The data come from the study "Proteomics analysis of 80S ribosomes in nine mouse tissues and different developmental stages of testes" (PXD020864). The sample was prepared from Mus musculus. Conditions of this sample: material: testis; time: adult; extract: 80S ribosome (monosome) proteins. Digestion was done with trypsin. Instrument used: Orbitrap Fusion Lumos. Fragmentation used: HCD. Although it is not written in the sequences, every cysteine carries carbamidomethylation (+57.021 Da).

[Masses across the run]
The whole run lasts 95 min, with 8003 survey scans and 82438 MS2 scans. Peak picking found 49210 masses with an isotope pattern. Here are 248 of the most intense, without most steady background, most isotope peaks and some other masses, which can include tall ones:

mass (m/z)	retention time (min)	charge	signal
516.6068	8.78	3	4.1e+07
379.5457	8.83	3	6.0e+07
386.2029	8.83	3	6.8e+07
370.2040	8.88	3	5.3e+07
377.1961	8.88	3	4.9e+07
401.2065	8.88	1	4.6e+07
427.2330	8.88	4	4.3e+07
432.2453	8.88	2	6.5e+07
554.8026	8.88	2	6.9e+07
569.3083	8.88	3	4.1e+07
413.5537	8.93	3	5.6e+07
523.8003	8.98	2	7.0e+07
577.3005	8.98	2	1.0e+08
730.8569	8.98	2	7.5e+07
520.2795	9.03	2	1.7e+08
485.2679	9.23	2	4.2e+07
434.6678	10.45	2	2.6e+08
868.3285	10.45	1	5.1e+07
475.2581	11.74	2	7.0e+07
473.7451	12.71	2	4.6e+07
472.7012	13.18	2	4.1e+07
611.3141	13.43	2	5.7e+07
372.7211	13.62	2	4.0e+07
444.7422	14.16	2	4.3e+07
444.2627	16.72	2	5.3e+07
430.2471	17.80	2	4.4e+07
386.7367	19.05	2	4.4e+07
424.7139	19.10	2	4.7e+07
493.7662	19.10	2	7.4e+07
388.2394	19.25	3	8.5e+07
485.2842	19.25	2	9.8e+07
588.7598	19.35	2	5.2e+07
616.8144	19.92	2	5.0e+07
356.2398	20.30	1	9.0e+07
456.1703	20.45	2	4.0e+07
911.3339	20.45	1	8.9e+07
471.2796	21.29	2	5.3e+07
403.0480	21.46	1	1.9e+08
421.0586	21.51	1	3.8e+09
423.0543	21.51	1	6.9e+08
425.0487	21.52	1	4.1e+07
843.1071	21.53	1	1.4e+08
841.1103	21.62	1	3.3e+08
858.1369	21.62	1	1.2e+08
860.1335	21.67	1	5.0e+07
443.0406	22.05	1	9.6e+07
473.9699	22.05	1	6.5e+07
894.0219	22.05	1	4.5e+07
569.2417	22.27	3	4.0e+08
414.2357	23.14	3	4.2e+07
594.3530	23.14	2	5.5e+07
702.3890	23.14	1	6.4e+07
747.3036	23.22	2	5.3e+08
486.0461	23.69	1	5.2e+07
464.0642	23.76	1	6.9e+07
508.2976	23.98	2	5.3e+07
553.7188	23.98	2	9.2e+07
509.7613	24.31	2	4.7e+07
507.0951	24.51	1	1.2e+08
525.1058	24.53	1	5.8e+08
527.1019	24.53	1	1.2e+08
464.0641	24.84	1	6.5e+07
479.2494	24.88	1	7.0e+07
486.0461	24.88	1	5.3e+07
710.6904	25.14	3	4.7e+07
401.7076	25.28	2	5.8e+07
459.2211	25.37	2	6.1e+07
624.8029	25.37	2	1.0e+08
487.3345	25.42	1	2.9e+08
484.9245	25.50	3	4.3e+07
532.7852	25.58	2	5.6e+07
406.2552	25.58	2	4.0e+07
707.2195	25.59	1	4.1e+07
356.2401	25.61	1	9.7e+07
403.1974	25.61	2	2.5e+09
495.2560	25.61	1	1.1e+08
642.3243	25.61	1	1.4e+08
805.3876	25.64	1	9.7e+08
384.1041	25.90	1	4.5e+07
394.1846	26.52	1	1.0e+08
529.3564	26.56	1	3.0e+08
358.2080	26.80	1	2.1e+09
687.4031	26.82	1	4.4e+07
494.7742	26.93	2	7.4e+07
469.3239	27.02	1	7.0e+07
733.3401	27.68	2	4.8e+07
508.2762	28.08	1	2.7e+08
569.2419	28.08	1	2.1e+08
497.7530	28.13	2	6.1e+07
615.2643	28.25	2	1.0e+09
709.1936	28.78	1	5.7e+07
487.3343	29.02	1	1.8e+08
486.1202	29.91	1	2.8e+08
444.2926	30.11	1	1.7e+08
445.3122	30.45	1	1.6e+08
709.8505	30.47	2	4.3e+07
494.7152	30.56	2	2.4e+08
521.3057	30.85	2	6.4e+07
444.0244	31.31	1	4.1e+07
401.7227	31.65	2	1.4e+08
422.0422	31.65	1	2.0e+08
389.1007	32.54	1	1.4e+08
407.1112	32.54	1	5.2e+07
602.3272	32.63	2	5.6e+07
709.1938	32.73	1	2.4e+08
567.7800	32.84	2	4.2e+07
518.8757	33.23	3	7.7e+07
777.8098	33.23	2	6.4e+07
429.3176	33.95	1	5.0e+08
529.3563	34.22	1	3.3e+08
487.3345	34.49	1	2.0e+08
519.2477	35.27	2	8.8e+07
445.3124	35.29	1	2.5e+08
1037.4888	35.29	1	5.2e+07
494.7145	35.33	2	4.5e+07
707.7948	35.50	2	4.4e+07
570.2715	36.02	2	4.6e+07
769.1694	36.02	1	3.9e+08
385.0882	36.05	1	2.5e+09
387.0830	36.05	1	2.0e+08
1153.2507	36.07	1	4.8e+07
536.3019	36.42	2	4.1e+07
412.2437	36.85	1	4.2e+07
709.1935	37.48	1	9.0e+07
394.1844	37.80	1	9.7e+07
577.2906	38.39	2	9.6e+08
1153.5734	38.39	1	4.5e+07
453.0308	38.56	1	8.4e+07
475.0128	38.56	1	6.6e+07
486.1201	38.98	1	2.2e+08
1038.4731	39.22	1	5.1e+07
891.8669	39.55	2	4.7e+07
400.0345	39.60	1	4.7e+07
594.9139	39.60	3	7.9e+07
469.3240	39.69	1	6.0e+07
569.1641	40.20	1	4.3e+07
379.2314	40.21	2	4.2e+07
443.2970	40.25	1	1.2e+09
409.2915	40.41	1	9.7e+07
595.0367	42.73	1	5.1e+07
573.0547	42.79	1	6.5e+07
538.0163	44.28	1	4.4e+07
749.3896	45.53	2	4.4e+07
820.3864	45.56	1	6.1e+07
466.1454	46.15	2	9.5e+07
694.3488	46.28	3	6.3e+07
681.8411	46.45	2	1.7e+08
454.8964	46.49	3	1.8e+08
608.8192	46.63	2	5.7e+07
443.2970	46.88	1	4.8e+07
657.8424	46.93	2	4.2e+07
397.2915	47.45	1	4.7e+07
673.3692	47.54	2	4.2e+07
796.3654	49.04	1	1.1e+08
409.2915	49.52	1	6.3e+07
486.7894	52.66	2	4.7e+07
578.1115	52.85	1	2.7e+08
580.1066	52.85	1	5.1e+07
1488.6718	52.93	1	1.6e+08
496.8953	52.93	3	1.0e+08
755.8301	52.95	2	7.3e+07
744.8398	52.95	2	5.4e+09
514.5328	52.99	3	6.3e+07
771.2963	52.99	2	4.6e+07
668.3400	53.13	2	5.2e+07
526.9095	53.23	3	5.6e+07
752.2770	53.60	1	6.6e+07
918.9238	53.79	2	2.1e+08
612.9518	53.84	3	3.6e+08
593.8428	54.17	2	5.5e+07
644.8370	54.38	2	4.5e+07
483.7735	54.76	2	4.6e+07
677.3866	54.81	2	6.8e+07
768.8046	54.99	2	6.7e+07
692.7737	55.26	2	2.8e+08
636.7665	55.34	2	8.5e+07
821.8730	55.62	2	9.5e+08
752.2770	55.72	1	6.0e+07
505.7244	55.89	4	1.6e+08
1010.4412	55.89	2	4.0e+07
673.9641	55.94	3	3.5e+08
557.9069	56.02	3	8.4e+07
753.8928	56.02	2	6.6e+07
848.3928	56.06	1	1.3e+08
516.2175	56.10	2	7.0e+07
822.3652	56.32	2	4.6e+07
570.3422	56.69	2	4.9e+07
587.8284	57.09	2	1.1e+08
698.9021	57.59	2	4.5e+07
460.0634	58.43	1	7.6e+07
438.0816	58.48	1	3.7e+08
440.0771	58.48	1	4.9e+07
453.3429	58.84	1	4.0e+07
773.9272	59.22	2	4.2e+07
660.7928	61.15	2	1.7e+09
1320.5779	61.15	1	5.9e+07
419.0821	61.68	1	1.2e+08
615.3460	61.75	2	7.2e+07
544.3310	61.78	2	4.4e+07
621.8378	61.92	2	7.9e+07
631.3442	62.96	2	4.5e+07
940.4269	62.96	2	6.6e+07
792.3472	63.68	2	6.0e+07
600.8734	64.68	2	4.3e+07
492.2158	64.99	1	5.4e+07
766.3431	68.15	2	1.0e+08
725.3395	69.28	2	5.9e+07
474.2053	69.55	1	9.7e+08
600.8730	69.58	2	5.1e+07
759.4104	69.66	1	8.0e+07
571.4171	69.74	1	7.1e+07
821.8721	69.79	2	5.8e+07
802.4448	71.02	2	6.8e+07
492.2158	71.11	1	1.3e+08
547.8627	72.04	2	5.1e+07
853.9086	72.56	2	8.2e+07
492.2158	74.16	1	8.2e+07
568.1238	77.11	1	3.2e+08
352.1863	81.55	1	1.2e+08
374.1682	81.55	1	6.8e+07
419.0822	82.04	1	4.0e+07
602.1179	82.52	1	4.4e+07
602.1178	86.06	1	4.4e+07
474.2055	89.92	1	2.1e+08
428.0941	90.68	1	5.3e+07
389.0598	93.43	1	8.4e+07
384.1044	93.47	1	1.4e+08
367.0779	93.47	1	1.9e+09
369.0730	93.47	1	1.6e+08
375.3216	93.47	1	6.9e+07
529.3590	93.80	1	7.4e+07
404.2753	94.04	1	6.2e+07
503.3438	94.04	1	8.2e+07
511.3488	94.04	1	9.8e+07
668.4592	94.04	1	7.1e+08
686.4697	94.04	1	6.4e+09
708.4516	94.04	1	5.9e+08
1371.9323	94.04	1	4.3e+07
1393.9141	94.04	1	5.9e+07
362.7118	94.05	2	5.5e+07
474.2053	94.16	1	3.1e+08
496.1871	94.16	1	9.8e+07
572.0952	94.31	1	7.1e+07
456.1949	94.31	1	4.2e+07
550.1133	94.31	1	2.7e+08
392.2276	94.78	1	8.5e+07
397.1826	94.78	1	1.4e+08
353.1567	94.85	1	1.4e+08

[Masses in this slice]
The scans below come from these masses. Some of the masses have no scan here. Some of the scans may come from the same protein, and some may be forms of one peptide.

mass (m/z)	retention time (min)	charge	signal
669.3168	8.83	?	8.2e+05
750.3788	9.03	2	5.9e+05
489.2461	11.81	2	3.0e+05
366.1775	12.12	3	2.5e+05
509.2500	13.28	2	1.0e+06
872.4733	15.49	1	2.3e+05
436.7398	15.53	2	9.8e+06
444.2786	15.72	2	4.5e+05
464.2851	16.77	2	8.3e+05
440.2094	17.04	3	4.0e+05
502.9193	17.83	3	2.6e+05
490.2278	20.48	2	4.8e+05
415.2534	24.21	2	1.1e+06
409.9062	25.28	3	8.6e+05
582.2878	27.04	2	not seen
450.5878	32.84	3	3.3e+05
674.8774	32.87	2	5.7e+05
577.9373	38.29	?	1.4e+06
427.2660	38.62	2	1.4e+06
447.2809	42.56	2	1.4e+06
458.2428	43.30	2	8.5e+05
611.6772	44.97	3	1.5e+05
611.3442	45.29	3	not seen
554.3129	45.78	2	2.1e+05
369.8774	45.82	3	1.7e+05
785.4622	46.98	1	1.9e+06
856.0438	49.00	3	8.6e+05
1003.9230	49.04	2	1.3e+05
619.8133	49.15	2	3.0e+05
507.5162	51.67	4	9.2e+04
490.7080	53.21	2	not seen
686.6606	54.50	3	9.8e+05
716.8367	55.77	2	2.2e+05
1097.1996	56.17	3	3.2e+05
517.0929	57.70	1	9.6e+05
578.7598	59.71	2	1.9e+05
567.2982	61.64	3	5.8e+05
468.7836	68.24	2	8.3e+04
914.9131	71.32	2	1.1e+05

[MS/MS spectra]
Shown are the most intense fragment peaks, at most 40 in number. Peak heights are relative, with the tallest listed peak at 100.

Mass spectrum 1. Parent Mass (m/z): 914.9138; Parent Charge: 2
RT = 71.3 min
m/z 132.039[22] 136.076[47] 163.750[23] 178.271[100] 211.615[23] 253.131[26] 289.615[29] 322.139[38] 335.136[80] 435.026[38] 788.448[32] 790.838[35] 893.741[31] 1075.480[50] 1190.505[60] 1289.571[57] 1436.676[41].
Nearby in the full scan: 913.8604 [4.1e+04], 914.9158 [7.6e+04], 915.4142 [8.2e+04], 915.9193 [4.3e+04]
What each peak is: 1190.505 y(10) | 1289.571 y(11) | 1075.480 y(9) | 136.076 imm(Y) | 322.139 b(3)
Ranking:
- TGYAFVDCPDEGWALK (highly likely)
From: Insulin-like growth factor 2 mRNA-binding protein 3 (Igf2bp3, Q9CPN8)

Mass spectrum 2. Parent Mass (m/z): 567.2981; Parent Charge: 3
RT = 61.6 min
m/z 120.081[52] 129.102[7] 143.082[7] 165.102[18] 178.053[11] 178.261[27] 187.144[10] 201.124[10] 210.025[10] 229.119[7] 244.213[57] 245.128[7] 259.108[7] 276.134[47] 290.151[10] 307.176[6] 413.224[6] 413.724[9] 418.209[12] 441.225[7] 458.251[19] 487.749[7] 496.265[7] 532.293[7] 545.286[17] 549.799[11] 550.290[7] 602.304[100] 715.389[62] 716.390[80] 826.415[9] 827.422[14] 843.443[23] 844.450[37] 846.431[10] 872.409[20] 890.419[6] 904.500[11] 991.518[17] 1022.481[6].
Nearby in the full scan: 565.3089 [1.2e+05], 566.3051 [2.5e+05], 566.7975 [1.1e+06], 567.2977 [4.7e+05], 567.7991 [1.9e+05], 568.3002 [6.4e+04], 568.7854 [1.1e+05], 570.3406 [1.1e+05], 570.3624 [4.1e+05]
What each peak is: none made
Ranking: not identified
A peptide near this m/z would explain some peaks: AAFQLGSPWR (2+), giving 143.082 b(2) | 290.151 b(3) | 418.209 b(4) | 458.251 y(3) | 545.286 y(4) | 602.304 y(5) | 715.389 y(6) | 843.443 y(7)

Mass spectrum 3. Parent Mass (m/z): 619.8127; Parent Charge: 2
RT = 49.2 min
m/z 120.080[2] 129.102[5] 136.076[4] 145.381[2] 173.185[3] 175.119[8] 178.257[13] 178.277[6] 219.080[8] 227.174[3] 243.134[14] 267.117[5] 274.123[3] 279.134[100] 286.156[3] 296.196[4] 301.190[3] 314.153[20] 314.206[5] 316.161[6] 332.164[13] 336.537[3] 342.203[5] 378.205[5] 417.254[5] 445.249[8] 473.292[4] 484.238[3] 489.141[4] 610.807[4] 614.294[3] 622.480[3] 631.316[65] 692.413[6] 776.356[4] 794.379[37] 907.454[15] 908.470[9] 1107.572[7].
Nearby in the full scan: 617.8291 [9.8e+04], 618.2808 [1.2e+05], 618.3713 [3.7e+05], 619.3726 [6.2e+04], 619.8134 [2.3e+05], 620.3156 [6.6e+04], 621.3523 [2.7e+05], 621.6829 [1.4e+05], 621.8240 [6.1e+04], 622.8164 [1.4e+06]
What each peak is: 631.316 y(6) | 794.379 y(7) | 314.153 b(3)-H2O | 907.454 y(8) | 332.164 b(3) | 175.119 y(1) | 445.249 b(4) | 219.080 b(2) | 1107.572 y(10) | 316.161 y(6)++ | 314.206 internal SLL | 417.254 a(4) | 136.076 imm(Y) | 610.807 precursor-H2O++ | 296.196 internal SLL-H2O | 614.294 y(6)-NH3 | 227.174 internal LL
Ranking:
- MSLLYPNSTGR (almost certain)
From: Peroxiredoxin-6 (Prdx6b, Q8BG37)

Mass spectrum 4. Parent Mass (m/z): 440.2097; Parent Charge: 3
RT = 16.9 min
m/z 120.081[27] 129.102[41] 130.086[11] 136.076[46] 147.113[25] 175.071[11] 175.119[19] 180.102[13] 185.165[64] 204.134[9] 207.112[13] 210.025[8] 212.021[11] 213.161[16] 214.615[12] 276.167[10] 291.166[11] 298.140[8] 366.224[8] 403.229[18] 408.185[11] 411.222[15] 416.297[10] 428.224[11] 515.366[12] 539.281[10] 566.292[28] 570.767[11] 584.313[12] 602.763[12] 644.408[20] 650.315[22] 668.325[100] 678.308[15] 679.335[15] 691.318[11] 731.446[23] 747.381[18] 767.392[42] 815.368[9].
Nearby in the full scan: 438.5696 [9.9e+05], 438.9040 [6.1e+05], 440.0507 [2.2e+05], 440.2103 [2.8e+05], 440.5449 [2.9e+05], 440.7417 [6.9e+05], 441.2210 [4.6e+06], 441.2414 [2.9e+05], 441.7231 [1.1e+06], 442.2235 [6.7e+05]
What each peak is: 136.076 imm(Y) | 129.102 y(1)-H2O | 147.113 y(1) | 747.381 y(7) | 584.313 y(6) | 214.615 y(4)++ | 291.166 y(3) | 428.224 y(4) | 130.086 y(1)-NH3
Ranking:
- (+42.01)-AYHSAYGVHGSK (highly likely)
From: Protein YIF1A (Yif1a, Q91XB7)

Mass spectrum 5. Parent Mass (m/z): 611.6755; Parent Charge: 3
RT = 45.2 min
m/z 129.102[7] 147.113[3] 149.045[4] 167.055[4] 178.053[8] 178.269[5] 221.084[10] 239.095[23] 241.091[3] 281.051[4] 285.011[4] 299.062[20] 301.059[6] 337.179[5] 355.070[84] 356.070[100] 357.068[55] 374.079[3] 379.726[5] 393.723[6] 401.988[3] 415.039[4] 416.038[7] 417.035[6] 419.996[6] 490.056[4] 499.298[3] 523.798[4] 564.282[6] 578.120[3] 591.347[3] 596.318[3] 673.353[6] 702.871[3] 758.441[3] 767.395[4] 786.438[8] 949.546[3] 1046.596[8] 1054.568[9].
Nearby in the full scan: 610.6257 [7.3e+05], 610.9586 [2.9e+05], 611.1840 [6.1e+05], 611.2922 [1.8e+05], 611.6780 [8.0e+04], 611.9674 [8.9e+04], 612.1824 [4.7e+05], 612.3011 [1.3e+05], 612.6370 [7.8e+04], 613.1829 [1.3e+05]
What each peak is: 786.438 b(8) | 1046.596 y(10) | 129.102 y(1)-H2O | 393.723 b(8)++ | 673.353 b(7) | 337.179 b(7)++ | 523.798 y(10)++ | 147.113 y(1) | 949.546 y(9) | 758.441 a(8) | 591.347 y(5)
Ranking:
- HRPGPGALPSGITPAYLK with an M+1 precursor (more likely than not)
From: RIKEN cDNA 1700029H14 gene (1700029H14Rik, E9PY36), if the peptide is right

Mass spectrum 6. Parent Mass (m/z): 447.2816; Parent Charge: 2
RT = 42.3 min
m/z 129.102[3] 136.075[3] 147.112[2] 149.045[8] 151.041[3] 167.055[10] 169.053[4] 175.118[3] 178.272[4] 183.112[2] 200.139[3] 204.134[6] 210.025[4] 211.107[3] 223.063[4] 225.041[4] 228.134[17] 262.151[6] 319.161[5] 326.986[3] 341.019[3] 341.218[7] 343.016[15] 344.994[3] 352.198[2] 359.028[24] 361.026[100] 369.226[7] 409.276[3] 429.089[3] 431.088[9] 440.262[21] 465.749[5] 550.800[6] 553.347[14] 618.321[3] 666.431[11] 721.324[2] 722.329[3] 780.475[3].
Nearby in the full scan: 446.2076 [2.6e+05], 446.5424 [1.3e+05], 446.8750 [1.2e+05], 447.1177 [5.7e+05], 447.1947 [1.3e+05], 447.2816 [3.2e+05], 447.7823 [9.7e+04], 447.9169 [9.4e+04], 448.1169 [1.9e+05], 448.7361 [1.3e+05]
What each peak is: 440.262 y(4) | 228.134 b(2) | 553.347 y(5) | 666.431 y(6) | 341.218 b(3) | 369.226 y(3) | 780.475 y(7) | 200.139 a(2) | 211.107 b(2)-NH3 | 175.118 y(1) | 352.198 y(3)-NH3
Ranking:
- INLIAPPR (almost certain)
From: Eukaryotic translation initiation factor 2 subunit 1 (Eif2s1, Q6ZWX6)

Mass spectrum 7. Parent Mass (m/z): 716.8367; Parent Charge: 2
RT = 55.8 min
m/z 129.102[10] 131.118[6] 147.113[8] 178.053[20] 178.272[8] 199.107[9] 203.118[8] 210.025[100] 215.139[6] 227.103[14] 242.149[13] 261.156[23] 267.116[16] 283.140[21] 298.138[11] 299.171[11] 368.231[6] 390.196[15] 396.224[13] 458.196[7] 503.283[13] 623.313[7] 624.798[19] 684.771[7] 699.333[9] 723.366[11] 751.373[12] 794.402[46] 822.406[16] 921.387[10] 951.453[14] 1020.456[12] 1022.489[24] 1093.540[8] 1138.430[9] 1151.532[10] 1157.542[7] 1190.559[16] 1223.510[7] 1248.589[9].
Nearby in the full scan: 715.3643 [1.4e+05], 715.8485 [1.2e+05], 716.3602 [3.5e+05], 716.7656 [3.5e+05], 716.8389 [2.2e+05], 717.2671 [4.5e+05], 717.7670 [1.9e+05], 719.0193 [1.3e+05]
What each peak is: 1022.489 y(9) | 624.798 y(11)++ | 822.406 y(7) | 951.453 y(8) | 751.373 y(6) | 298.138 internal APE | 921.387 b(9)-H2O | 1151.532 y(10) | 1248.589 y(11) | 623.313 y(5)
Ranking:
- (+42.01)-AAPEAEAQETAFR (almost certain)
From: Small kinetochore-associated protein (Knstrn, Q9D9Z1)

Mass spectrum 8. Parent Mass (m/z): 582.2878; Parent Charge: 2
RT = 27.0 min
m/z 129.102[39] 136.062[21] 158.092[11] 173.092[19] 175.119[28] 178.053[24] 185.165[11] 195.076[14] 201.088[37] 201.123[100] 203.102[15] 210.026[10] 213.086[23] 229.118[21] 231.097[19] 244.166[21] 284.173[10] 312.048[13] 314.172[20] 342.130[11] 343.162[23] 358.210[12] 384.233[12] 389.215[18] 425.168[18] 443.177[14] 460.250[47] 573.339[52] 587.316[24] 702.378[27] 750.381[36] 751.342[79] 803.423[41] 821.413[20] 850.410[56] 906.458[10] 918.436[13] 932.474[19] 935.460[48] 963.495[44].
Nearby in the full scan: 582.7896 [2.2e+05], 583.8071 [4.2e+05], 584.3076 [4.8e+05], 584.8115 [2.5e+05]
What each peak is: 201.123 a(2) | 935.460 y(9) | 129.102 y(1)-H2O | 750.381 y(7) | 587.316 y(6) | 343.162 b(3) | 229.118 b(2) | 244.166 y(2) | 821.413 y(8) | 918.436 y(9)-NH3
Ranking:
- DINAYNGATPK (almost certain)
From: Peroxiredoxin-6 (Prdx6b, Q8BG37)

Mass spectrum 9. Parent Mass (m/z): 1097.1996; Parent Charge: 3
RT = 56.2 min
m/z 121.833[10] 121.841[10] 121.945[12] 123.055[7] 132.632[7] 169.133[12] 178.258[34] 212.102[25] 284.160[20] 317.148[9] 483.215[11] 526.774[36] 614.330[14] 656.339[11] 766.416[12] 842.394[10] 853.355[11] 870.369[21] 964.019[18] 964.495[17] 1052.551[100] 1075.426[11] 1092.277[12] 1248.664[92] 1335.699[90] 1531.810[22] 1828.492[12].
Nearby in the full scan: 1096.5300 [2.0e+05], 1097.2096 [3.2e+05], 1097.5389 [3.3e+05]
What each peak is: 1052.551 y(10) | 1248.664 y(12) | 1335.699 y(13) | 526.774 y(10)++ | 212.102 internal NP | 1531.810 y(15) | 284.160 internal PVS | 964.495 y(19)++ | 614.330 y(6) | 766.416 y(15)++
Ranking:
- AQSTNQTQTDSLSPSPN(+0.98)PVSPVPLNNPTSGPR (about even)
- AQSTN(+0.98)QTQTDSLSPSPNPVSPVPLNNPTSGPR (less likely)
From: Protein boule-like (Boll, Q924M5), if the peptide is right

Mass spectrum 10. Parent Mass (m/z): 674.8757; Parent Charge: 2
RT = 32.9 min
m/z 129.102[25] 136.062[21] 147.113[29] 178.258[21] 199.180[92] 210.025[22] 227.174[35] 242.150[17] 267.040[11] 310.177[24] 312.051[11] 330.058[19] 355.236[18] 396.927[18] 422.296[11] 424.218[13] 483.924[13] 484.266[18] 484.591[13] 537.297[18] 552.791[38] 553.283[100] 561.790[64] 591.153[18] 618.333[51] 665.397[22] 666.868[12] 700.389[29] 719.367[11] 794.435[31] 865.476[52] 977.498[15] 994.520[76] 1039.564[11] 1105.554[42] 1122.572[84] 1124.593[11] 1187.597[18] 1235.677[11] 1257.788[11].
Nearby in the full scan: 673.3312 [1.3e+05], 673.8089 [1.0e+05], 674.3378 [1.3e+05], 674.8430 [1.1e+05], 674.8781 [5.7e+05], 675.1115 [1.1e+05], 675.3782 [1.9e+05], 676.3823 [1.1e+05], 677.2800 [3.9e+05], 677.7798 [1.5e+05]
What each peak is: 553.283 y(9)-NH3++ | 199.180 a(2) | 1122.572 y(9) | 994.520 y(8) | 561.790 y(9)++ | 865.476 y(7) | 618.333 y(10)++ | 1105.554 y(9)-NH3 | 552.791 y(9)-H2O++ | 227.174 b(2) | 794.435 y(6) | 147.113 y(1) | 129.102 y(1)-H2O | 310.177 y(2) | 665.397 y(5) | 355.236 b(3) | 537.297 y(4) | 242.150 internal LQ | 977.498 y(8)-NH3 | 424.218 y(3) | 1235.677 y(10) | 1039.564 b(9)
Ranking:
- ILQEAEKLNYK (almost certain)
From: Protein boule-like (Boll, Q924M5)

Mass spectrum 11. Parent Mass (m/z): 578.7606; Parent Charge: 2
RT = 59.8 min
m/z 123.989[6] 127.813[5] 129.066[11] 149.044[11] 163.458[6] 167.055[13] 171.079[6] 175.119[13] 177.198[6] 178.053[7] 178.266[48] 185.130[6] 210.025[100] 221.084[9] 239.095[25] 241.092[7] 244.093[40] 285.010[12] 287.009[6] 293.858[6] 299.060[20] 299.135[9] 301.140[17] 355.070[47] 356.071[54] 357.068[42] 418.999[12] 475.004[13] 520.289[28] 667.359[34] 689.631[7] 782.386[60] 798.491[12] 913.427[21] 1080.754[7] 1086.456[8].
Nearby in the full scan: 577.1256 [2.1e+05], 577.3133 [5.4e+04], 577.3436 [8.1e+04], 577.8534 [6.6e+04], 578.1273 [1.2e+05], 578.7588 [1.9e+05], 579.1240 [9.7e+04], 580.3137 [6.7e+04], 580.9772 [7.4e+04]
What each peak is: 782.386 y(6) | 244.093 b(3) | 667.359 y(5) | 520.289 y(4) | 913.427 y(7) | 175.119 y(1) | 129.066 b(2)
Ranking:
- AGDMDFTMIR (almost certain)
From: Scavenger receptor class A member 5 (Scara5, Q8K299)

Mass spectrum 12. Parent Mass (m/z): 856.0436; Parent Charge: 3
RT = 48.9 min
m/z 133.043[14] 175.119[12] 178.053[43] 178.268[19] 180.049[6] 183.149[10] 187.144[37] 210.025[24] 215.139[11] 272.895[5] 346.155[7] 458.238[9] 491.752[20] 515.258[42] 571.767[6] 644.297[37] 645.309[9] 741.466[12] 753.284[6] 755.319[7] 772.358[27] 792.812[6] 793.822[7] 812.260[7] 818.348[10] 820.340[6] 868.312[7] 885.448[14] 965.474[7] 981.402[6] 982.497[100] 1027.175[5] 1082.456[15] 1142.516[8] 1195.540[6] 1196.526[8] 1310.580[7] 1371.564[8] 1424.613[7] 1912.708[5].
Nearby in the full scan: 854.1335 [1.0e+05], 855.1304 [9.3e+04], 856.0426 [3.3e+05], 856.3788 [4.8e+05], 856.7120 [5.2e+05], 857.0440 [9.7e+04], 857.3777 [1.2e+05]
What each peak is: 982.497 y(9) | 515.258 y(5) | 187.144 a(2) | 644.297 y(6) | 772.358 y(7) | 491.752 y(9)++ | 1082.456 b(9) | 885.448 y(8) | 133.043 imm(C(cam)) | 175.119 y(1) | 215.139 b(2) | 458.238 y(4) | 1142.516 y(10) | 1196.526 b(21)++ | 1310.580 b(11) | 965.474 y(9)-NH3 | 1424.613 b(12) | 755.319 y(7)-NH3 | 346.155 internal CGK | 792.812 b(13)++ | 571.767 y(10)++ | 1195.540 b(10)
Ranking:
- TLCGKYDEDIDNCPLQEGPGER (almost certain)
From: Cystatin-12 (Cst12, Q9DAN8)

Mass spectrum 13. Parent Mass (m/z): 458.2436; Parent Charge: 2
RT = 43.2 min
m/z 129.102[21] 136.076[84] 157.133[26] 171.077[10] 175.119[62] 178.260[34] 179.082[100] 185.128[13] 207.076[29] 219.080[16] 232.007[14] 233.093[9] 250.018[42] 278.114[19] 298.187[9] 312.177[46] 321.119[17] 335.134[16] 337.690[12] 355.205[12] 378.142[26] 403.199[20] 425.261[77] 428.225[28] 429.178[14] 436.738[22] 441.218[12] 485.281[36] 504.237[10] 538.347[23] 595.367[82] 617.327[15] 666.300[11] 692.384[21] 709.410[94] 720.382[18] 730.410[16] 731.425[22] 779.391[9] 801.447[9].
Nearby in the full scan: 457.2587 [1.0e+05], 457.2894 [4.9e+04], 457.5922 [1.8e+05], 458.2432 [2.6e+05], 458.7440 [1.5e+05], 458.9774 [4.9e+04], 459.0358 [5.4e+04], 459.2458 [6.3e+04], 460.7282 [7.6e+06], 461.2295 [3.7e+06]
What each peak is: 179.082 a(1) | 709.410 y(6) | 136.076 imm(Y) | 595.367 y(5) | 425.261 y(3) | 175.119 y(1) | 312.177 y(2) | 207.076 b(1) | 378.142 b(3) | 538.347 y(4) | 692.384 y(6)-NH3 | 321.119 b(2) | 355.205 y(6)++ | 298.187 y(5)++
Ranking:
- (+43.01)-YNGLIHR (highly likely)
From: Large ribosomal subunit protein eL28 (Rpl28, P41105)

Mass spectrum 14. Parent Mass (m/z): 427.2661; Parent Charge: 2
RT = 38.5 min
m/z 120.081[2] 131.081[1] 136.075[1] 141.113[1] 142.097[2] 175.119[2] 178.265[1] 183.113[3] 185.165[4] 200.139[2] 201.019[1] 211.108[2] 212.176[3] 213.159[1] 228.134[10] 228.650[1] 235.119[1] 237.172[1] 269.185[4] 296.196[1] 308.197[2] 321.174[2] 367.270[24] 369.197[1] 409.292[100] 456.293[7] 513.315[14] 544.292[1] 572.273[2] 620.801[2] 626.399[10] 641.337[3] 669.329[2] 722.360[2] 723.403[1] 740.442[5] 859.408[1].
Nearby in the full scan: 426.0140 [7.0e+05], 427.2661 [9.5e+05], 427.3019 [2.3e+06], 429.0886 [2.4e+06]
What each peak is: 513.315 y(5) | 228.134 b(2) | 626.399 y(6) | 456.293 y(4) | 740.442 y(7) | 175.119 y(1) | 200.139 a(2) | 211.108 b(2)-NH3 | 228.650 y(4)++
Ranking:
- LNIGPAIR (almost certain)
From: Protein boule-like (Boll, Q924M5)

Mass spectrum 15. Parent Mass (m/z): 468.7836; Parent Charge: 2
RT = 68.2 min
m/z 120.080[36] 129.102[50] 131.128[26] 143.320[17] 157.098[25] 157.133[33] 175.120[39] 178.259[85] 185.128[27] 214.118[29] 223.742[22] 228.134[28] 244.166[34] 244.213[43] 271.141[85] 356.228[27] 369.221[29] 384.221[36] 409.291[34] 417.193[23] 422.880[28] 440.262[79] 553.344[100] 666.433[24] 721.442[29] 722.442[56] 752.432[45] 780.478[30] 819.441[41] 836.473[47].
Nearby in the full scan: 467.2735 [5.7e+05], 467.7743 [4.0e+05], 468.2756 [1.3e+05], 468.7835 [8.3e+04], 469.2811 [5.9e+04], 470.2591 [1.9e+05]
Relative to scan 6, this peptide measures about 43.00 Da heavier. Shared peaks include that scan's y(1), y(3), y(4), y(5), y(6) and y(7). Moved by the same mass: scan 6's b(2) to 271.141, b(3) to 384.221.
What each peak is: 553.344 y(5) | 271.141 b(2) | 440.262 y(4) | 129.102 a(1) | 175.120 y(1) | 384.221 b(3) | 157.133 internal IA-CO | 780.478 y(7) | 369.221 y(3) | 228.134 internal NL | 185.128 internal IA | 356.228 a(3) | 157.098 b(1) | 666.433 y(6)
Ranking:
- (+43.01)-INLIAPPR (highly likely)
From: Eukaryotic translation initiation factor 2 subunit 1 (Eif2s1, Q6ZWX6)

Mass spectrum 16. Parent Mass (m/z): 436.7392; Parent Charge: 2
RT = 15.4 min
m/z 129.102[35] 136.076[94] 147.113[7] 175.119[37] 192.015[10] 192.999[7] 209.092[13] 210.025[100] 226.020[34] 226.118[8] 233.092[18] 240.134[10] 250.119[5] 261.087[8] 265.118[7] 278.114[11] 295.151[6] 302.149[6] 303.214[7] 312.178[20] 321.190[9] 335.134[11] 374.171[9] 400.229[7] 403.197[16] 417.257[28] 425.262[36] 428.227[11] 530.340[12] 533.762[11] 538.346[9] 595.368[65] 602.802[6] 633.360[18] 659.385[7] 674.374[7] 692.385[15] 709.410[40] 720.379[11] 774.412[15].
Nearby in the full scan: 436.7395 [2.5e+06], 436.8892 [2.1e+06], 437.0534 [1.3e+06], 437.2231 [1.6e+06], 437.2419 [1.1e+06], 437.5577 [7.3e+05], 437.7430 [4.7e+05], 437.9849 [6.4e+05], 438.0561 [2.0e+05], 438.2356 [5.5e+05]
Compared with scan 13, this peptide measures about 43.01 Da lighter. The peaks in common include that scan's y(1), y(2), y(3), y(4), y(5) and y(6). Shifted by that mass: scan 13's b(2) to 278.114, b(3) to 335.134.
What each peak is: 136.076 imm(Y) | 595.368 y(5) | 709.410 y(6) | 175.119 y(1) | 425.262 y(3) | 312.178 y(2) | 692.385 y(6)-NH3 | 428.227 precursor-NH3++ | 278.114 b(2) | 335.134 b(3) | 538.346 y(4) | 261.087 b(2)-NH3 | 295.151 y(2)-NH3 | 250.119 a(2)
Ranking:
- YNGLIHR (almost certain)
From: Large ribosomal subunit protein eL28 (Rpl28, P41105)
Looks chimeric with: NKYEDEINKR (3+), giving 303.214 y(2) | 417.257 y(3) | 530.340 y(4) | 659.385 y(5) | 774.412 y(6)

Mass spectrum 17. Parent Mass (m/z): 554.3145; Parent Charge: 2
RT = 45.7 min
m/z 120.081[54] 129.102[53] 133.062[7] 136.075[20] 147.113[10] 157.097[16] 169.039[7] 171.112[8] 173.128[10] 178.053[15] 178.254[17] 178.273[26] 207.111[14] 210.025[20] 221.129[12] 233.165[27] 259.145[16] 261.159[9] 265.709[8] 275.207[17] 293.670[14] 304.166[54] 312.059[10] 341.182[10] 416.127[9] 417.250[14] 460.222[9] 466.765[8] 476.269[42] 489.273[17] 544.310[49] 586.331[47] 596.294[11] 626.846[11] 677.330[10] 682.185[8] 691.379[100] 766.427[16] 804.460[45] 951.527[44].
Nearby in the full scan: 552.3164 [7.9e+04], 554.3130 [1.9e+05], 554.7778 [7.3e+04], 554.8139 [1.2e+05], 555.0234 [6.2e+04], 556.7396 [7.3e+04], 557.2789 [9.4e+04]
What each peak is: 691.379 y(6) | 120.081 imm(F) | 304.166 b(3) | 129.102 a(2) | 544.310 y(5) | 804.460 y(7) | 951.527 y(8) | 476.269 y(8)++ | 233.165 internal FI-CO | 275.207 y(2) | 157.097 b(2) | 417.250 b(4) | 147.113 y(1) | 341.182 internal PDK | 261.159 internal FI
Ranking:
- GVFIFGPDKK (almost certain)
From: Peroxiredoxin-6 (Prdx6b, Q8BG37)

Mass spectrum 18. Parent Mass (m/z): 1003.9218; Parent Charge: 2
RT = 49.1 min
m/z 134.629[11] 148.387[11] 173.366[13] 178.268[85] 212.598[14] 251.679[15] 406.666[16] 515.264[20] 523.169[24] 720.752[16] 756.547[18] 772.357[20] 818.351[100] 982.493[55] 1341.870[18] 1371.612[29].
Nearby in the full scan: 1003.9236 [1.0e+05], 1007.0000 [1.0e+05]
Against scan 12, this peptide measures about 559.28 Da lighter. The peaks in common include that scan's y(5), y(7) and y(9). Moved by the same mass: scan 12's b(9) to 523.169 (b(4) here).
What each peak is: 982.493 y(9) | 1371.612 y(12) | 523.169 b(4) | 515.264 y(5) | 772.357 y(7)
Ranking:
- YDEDIDNCPLQEGPGER (highly likely)
From: Cystatin-12 (Cst12, Q9DAN8)

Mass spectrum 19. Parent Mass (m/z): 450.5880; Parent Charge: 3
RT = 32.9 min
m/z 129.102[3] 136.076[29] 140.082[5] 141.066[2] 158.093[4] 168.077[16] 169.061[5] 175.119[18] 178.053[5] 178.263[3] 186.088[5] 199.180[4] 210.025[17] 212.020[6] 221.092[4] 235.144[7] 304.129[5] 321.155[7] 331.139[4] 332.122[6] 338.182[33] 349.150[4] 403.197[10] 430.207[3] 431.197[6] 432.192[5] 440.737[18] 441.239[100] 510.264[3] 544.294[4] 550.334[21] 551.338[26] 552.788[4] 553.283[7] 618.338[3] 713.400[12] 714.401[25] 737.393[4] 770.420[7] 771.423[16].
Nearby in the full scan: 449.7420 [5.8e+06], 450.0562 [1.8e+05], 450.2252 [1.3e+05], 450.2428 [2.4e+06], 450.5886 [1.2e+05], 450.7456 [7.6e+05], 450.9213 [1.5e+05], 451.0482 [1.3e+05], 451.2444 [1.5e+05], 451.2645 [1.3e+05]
What each peak is: 136.076 imm(Y) | 553.283 y(9)-NH3++ | 552.788 y(9)-H2O++ | 199.180 a(2) | 618.338 y(10)++ | 129.102 y(1)-H2O
Ranking:
- ILQEAEKLNYK with an M+1 precursor (about even)
From: Protein boule-like (Boll, Q924M5), if the peptide is right

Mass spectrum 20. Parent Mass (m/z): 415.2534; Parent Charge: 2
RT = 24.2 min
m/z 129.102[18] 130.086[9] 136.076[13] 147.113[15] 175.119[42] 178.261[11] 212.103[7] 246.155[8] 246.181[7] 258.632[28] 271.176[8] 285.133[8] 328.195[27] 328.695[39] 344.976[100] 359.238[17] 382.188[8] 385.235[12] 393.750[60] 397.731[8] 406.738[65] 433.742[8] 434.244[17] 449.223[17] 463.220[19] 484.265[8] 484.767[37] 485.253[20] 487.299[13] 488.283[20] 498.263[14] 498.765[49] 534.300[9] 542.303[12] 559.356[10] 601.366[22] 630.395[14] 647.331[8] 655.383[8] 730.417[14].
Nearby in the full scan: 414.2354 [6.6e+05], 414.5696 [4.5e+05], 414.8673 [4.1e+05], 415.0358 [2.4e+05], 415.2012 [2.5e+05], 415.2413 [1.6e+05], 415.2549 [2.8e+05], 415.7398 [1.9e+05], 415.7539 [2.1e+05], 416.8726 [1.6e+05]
What each peak is: 406.738 precursor-NH3++ | 175.119 y(1) | 328.195 b(6)++ | 630.395 y(6) | 542.303 b(5) | 559.356 y(5) | 271.176 y(2)-NH3 | 655.383 b(6)
Ranking:
- (+43.01)-RASAILR (about even)
- NSARIIR (less likely)
From: Large ribosomal subunit protein eL28 (Rpl28, P41105), if the peptide is right

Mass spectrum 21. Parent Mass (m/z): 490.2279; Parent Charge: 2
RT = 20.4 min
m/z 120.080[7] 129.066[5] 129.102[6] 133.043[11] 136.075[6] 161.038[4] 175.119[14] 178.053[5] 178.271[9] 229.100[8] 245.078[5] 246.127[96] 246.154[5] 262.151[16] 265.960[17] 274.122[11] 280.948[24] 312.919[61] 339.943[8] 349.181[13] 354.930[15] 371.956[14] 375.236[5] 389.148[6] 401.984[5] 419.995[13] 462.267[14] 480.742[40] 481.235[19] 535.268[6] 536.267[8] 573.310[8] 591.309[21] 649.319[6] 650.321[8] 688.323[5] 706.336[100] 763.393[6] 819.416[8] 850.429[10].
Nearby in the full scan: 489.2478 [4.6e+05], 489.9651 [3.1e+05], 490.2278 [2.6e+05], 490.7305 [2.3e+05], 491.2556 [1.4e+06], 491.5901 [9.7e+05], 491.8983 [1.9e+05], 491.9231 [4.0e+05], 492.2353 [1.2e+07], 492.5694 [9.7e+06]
What each peak is: 706.336 y(6) | 246.127 a(2) | 591.309 y(5) | 262.151 y(2) | 175.119 y(1) | 462.267 y(4) | 349.181 y(3) | 274.122 b(2) | 133.043 a(1) | 819.416 y(7) | 389.148 b(3) | 245.078 internal DE | 688.323 y(6)-H2O
Ranking:
- CIDEISSR (almost certain)
From: Outer dense fiber protein 1 (Odf1, Q61999)

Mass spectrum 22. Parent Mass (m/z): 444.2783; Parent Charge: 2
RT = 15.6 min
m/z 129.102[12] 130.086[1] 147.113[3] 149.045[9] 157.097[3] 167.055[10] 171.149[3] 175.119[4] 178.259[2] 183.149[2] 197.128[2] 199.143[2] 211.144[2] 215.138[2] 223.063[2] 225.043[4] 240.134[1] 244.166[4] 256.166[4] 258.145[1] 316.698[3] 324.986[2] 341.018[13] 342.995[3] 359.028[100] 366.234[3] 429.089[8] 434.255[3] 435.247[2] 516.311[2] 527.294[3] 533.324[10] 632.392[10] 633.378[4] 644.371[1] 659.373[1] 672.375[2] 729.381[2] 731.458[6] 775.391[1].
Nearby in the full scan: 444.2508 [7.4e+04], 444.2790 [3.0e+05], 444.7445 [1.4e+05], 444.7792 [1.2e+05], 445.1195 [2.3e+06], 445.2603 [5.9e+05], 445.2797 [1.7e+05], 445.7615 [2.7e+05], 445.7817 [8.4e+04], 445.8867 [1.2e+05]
What each peak is: 129.102 a(2) | 533.324 y(4) | 632.392 y(5) | 731.458 y(6) | 256.166 b(3) | 175.119 y(1) | 366.234 y(6)++ | 157.097 b(2) | 434.255 y(3) | 316.698 y(5)++
Ranking:
- GVVVVMKR (almost certain)
From: Large ribosomal subunit protein eL28 (Rpl28, P41105)

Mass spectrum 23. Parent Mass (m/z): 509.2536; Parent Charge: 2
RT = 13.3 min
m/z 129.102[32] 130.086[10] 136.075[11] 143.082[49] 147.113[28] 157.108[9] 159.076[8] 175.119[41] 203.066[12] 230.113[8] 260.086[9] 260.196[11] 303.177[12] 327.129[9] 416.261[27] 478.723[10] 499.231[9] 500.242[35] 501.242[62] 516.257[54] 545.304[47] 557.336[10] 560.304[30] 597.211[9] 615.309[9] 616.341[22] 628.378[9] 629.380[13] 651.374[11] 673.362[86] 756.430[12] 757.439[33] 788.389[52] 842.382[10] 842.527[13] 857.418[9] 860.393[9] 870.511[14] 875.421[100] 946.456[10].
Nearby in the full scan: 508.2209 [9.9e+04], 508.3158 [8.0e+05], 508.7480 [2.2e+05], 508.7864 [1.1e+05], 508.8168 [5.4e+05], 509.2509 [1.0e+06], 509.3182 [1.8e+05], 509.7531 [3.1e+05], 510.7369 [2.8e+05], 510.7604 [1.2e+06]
What each peak is: 875.421 y(8) | 673.362 y(6) | 788.389 y(7) | 143.082 b(2) | 545.304 y(4) | 175.119 y(1) | 500.242 precursor-H2O++ | 416.261 y(3) | 616.341 y(5) | 203.066 internal SD | 303.177 y(2) | 946.456 y(9) | 157.108 y(1)-H2O | 857.418 y(8)-H2O | 260.086 internal SDG | 327.129 b(4)-H2O | 230.113 b(3) | 159.076 internal AS
Ranking:
- AASDGAELQR (highly likely)
From: RIKEN cDNA 1700029H14 gene (1700029H14Rik, E9PY36)
Looks chimeric with: RPFDPNDR (2+), giving 501.242 y(4) | 516.257 b(4) | 842.382 b(7) | 860.393 y(7)

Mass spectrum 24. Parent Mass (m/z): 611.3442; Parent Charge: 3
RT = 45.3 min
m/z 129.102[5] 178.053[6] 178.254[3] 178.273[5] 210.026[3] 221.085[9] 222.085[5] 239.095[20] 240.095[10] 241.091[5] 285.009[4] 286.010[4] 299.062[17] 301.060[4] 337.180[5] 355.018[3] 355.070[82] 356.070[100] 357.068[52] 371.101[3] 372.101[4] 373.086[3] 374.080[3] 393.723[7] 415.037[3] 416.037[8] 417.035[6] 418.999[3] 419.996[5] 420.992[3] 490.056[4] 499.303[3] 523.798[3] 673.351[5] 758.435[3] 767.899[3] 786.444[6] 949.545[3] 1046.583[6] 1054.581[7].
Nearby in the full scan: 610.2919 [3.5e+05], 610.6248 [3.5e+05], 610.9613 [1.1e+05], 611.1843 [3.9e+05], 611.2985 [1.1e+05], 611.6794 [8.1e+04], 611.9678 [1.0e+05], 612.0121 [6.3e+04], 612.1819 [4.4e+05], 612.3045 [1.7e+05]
What each peak is: 393.723 b(8)++ | 1046.583 y(10) | 786.444 b(8) | 673.351 b(7) | 129.102 y(1)-H2O | 337.180 b(7)++ | 523.798 y(10)++ | 949.545 y(9)
Ranking:
- HRPGPGALPSGITPAYLK (about even)
From: RIKEN cDNA 1700029H14 gene (1700029H14Rik, E9PY36), if the peptide is right

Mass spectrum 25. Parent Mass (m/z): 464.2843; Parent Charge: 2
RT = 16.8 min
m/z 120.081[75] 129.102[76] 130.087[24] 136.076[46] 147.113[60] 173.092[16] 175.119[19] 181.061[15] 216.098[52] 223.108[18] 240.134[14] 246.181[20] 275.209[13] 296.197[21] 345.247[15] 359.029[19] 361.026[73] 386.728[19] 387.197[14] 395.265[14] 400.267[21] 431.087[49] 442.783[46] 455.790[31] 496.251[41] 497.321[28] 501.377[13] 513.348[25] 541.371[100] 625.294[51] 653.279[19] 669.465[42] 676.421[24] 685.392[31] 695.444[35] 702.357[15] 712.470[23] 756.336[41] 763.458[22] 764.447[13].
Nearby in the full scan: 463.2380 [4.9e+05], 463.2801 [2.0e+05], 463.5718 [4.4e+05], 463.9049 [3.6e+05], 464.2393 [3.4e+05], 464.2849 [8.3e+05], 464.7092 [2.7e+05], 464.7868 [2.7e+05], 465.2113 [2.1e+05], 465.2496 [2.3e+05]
What each peak is: 541.371 y(5) | 129.102 y(1)-H2O | 147.113 y(1) | 216.098 b(2) | 695.444 y(6)-NH3 | 130.087 y(1)-NH3 | 712.470 y(6) | 296.197 internal PVV | 246.181 y(2) | 345.247 y(3) | 395.265 internal PVVV | 387.197 b(3)
Ranking:
- SQK(+43.01)PVVVK (highly likely)
From: Large ribosomal subunit protein eL28 (Rpl28, P41105)

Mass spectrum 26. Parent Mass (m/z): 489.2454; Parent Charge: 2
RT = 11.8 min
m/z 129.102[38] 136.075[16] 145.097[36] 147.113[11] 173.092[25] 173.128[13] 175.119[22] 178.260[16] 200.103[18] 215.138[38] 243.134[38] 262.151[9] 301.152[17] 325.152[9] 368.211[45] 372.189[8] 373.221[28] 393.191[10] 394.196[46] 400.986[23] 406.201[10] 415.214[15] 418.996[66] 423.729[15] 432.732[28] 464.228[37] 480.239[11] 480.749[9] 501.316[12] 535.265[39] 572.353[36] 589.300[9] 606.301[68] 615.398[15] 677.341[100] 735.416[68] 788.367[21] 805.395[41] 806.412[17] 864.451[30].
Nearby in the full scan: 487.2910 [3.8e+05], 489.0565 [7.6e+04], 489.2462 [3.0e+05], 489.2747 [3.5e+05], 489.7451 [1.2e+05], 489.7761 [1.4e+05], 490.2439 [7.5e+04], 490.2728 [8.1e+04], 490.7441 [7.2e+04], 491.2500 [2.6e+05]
What each peak is: 677.341 y(7) | 606.301 y(6) | 394.196 y(8)-H2O++ | 805.395 y(8) | 535.265 y(5) | 464.228 y(4) | 145.097 a(2) | 173.092 b(2) | 175.119 y(1) | 788.367 y(8)-NH3 | 200.103 internal AQ | 301.152 b(3) | 480.239 precursor-H2O++ | 393.191 y(3) | 262.151 y(2) | 372.189 b(4)
Ranking:
- TAQAAAAMSR (almost certain)
From: Galactokinase (Galk1, Q9R0N0)
Looks chimeric with: IEYAKPTR (2+), giving 243.134 b(2) | 373.221 y(3) | 501.316 y(4) | 572.353 y(5) | 735.416 y(6) | 864.451 y(7)

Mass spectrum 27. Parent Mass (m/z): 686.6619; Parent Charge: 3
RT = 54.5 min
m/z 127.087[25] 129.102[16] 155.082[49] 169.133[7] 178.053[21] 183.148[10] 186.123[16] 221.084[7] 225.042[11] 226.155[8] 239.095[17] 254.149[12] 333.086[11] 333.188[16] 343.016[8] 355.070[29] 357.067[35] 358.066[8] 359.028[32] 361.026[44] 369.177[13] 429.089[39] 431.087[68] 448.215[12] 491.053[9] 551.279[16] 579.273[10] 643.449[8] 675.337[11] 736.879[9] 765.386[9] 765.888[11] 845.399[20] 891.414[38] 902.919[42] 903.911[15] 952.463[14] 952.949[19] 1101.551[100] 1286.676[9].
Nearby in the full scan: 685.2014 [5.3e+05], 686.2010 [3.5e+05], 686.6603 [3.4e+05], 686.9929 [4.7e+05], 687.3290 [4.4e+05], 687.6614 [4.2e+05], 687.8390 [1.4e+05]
What each peak is: 1101.551 y(10) | 155.082 b(2) | 902.919 y(16)++ | 891.414 y(8) | 127.087 a(2) | 845.399 y(15)++ | 186.123 internal GK | 333.188 y(3) | 551.279 y(10)++ | 952.463 y(17)++ | 369.177 b(4) | 448.215 y(4) | 254.149 b(3) | 765.888 y(14)++ isotope | 675.337 y(6) | 333.086 internal DCG | 736.879 y(13)++ | 765.386 y(14)++ | 1286.676 y(12) | 226.155 a(3)
Ranking:
- GPVDCGWGKPISENLDSAR (almost certain)
From: Sperm acrosome membrane-associated protein 1 (Spaca1, Q9DA48)

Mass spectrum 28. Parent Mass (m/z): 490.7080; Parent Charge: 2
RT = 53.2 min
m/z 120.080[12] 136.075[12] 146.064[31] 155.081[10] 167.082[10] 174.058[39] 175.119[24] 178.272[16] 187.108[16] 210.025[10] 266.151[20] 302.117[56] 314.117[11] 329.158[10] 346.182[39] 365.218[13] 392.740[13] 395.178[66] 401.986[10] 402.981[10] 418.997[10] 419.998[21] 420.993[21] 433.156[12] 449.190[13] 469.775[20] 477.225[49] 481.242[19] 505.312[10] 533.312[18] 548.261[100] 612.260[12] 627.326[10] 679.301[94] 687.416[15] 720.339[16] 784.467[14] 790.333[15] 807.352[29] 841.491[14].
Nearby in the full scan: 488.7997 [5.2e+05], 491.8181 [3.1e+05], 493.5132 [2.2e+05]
What each peak is: 548.261 y(5) | 679.301 y(6) | 302.117 b(2) | 477.225 y(4) | 174.058 b(1) | 346.182 y(3) | 146.064 a(1) | 175.119 y(1) | 790.333 y(7)-NH3 | 433.156 b(3) | 329.158 y(3)-NH3
Ranking:
- (+42.01)-MQMAMNGR (almost certain)
From: Aspartyl aminopeptidase (Dnpep, Q3TVK3)

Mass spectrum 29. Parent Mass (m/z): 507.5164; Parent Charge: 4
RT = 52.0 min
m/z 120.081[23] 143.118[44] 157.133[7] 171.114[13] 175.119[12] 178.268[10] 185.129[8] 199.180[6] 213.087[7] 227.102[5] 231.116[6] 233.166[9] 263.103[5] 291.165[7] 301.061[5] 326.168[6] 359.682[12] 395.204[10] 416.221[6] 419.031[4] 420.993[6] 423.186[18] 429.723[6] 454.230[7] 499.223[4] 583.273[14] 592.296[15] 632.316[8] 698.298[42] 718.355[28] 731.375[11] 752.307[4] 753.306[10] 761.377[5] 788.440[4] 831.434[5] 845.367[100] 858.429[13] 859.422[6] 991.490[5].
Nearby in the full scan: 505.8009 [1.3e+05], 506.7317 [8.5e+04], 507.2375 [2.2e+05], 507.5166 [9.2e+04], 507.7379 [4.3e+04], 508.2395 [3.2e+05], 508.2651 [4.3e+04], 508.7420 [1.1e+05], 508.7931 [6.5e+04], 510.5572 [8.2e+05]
What each peak is: 592.296 y(10)++ | 858.429 y(7) | 175.119 y(1) | 731.375 b(7) | 395.204 y(10)+++ | 632.316 b(6) | 429.723 y(7)++ | 761.377 y(6)
Ranking:
- KGESVMVLPDLPEEEAKR (highly likely)
From: Peroxiredoxin-6 (Prdx6b, Q8BG37)
Looks chimeric with: GLFDEYGSK (2+), giving 171.114 b(2) | 291.165 y(3) | 454.230 y(4) | 583.273 y(5) | 698.298 y(6) | 845.367 y(7)

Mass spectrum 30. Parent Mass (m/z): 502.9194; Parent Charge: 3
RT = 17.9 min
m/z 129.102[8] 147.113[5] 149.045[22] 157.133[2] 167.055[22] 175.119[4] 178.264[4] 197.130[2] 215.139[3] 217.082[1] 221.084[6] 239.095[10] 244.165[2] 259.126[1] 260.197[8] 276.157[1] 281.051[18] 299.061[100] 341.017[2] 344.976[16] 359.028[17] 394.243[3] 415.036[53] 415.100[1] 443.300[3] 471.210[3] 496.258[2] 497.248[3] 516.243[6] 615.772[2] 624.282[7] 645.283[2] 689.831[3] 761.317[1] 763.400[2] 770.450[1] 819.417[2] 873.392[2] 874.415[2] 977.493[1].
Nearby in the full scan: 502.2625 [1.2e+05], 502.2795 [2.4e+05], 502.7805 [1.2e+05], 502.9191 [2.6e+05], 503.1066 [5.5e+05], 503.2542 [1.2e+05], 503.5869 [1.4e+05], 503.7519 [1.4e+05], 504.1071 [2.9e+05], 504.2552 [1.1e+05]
What each peak is: 260.197 y(2) | 129.102 y(1)-H2O | 624.282 b(11)++ | 516.243 b(5) | 147.113 y(1) | 497.248 precursor-NH3+++ | 689.831 y(12)++ | 615.772 b(11)-NH3++ | 496.258 y(8)++ | 873.392 b(8) | 763.400 y(6) | 645.283 b(6)
Ranking:
- KGSQDEVEKMDLK (highly likely)
From: RIKEN cDNA 1700029H14 gene (1700029H14Rik, E9PY36)

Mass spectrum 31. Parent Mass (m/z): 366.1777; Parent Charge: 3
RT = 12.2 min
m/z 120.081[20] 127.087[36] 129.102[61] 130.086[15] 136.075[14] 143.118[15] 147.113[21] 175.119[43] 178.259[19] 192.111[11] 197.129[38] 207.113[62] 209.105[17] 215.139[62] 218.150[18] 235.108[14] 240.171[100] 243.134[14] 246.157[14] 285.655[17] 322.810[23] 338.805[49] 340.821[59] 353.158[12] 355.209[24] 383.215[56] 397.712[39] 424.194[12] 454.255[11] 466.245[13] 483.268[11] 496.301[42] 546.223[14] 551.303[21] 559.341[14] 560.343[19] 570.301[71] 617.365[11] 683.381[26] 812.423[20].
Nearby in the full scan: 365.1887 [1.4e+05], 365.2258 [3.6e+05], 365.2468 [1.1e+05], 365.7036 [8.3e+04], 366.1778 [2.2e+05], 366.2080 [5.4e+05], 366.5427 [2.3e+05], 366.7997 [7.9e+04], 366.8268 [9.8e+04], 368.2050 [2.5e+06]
What each peak is: 383.215 y(3) | 175.119 y(1) | 397.712 y(7)++ | 551.303 y(5) | 546.223 b(4) | 192.111 y(3)++ | 454.255 y(4)
Ranking:
- (+42.01)-MEKDPAAHR (almost certain)
From: RIKEN cDNA 1700029H14 gene (1700029H14Rik, E9PY36)

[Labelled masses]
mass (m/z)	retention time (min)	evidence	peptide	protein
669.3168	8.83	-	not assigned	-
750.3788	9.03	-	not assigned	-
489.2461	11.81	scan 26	TAQAAAAMSR	Galk1
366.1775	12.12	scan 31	(+42.01)-MEKDPAAHR	RIKEN cDNA 1700029H14 gene (E9PY36)
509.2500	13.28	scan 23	AASDGAELQR	RIKEN cDNA 1700029H14 gene (E9PY36)
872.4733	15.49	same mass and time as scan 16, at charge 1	YNGLIHR	Rpl28
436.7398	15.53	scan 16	YNGLIHR	Rpl28
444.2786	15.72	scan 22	GVVVVMKR	Rpl28
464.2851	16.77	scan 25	SQK(+43.01)PVVVK	Rpl28
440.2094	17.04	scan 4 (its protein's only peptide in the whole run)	(+42.01)-AYHSAYGVHGSK	Yif1a (rests on one peptide)
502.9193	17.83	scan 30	KGSQDEVEKMDLK	RIKEN cDNA 1700029H14 gene (E9PY36)
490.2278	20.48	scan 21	CIDEISSR	Odf1
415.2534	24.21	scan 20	(+43.01)-RASAILR (uncertain)	Rpl28, if the peptide is right
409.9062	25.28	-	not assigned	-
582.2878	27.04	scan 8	DINAYNGATPK	Prdx6b
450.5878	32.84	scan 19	ILQEAEKLNYK with an M+1 precursor (uncertain)	Boll, if the peptide is right
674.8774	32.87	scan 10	ILQEAEKLNYK	Boll
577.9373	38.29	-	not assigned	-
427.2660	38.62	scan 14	LNIGPAIR	Boll
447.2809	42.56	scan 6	INLIAPPR	Eif2s1
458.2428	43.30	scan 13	(+43.01)-YNGLIHR	Rpl28
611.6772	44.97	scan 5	HRPGPGALPSGITPAYLK with an M+1 precursor (uncertain)	RIKEN cDNA 1700029H14 gene (E9PY36), if the peptide is right
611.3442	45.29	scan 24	HRPGPGALPSGITPAYLK (uncertain)	RIKEN cDNA 1700029H14 gene (E9PY36), if the peptide is right
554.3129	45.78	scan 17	GVFIFGPDKK	Prdx6b
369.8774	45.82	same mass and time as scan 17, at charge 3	GVFIFGPDKK	Prdx6b
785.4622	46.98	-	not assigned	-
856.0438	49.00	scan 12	TLCGKYDEDIDNCPLQEGPGER	Cst12
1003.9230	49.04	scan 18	YDEDIDNCPLQEGPGER	Cst12
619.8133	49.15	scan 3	MSLLYPNSTGR	Prdx6b
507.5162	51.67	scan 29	KGESVMVLPDLPEEEAKR	Prdx6b
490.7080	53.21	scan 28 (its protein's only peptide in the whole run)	(+42.01)-MQMAMNGR	Dnpep (rests on one peptide)
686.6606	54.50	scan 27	GPVDCGWGKPISENLDSAR	Spaca1
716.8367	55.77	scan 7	(+42.01)-AAPEAEAQETAFR	Knstrn
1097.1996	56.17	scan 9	AQSTNQTQTDSLSPSPN(+0.98)PVSPVPLNNPTSGPR (only a guess)	Boll, if the peptide is right
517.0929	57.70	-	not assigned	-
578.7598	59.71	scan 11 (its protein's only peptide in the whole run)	AGDMDFTMIR	Scara5 (rests on one peptide)
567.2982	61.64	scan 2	not assigned	-
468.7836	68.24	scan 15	(+43.01)-INLIAPPR	Eif2s1
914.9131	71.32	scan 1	TGYAFVDCPDEGWALK	Igf2bp3

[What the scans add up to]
- Scans 3, 8, 17 and 29: 4 peptides of Peroxiredoxin-6 (Prdx6b, Q8BG37). These scans cover residues 85-95, 133-142, 145-155 and 183-200 of its 224 residues.
- Scans 10 and 14: 2 peptides of Protein boule-like (Boll, Q924M5). These scans cover residues 101-111 and 115-122 of its 293 residues. Scans 9 and 19 may belong here too.
- Scans 12 and 18: 2 peptides of Cystatin-12 (Cst12, Q9DAN8). These scans cover residues 80-101 of its 128 residues.
- Scans 13, 16, 22 and 25: 3 peptides of Large ribosomal subunit protein eL28 (Rpl28, P41105). These scans cover residues 40-46, 59-66 and 120-127 of its 137 residues. Scan 20 may belong here too.
- Scans 23, 30 and 31: 3 peptides of RIKEN cDNA 1700029H14 gene (1700029H14Rik, E9PY36). These scans cover residues 1-9, 29-38 and 91-103 of its 240 residues. Scans 5 and 24 may belong here too.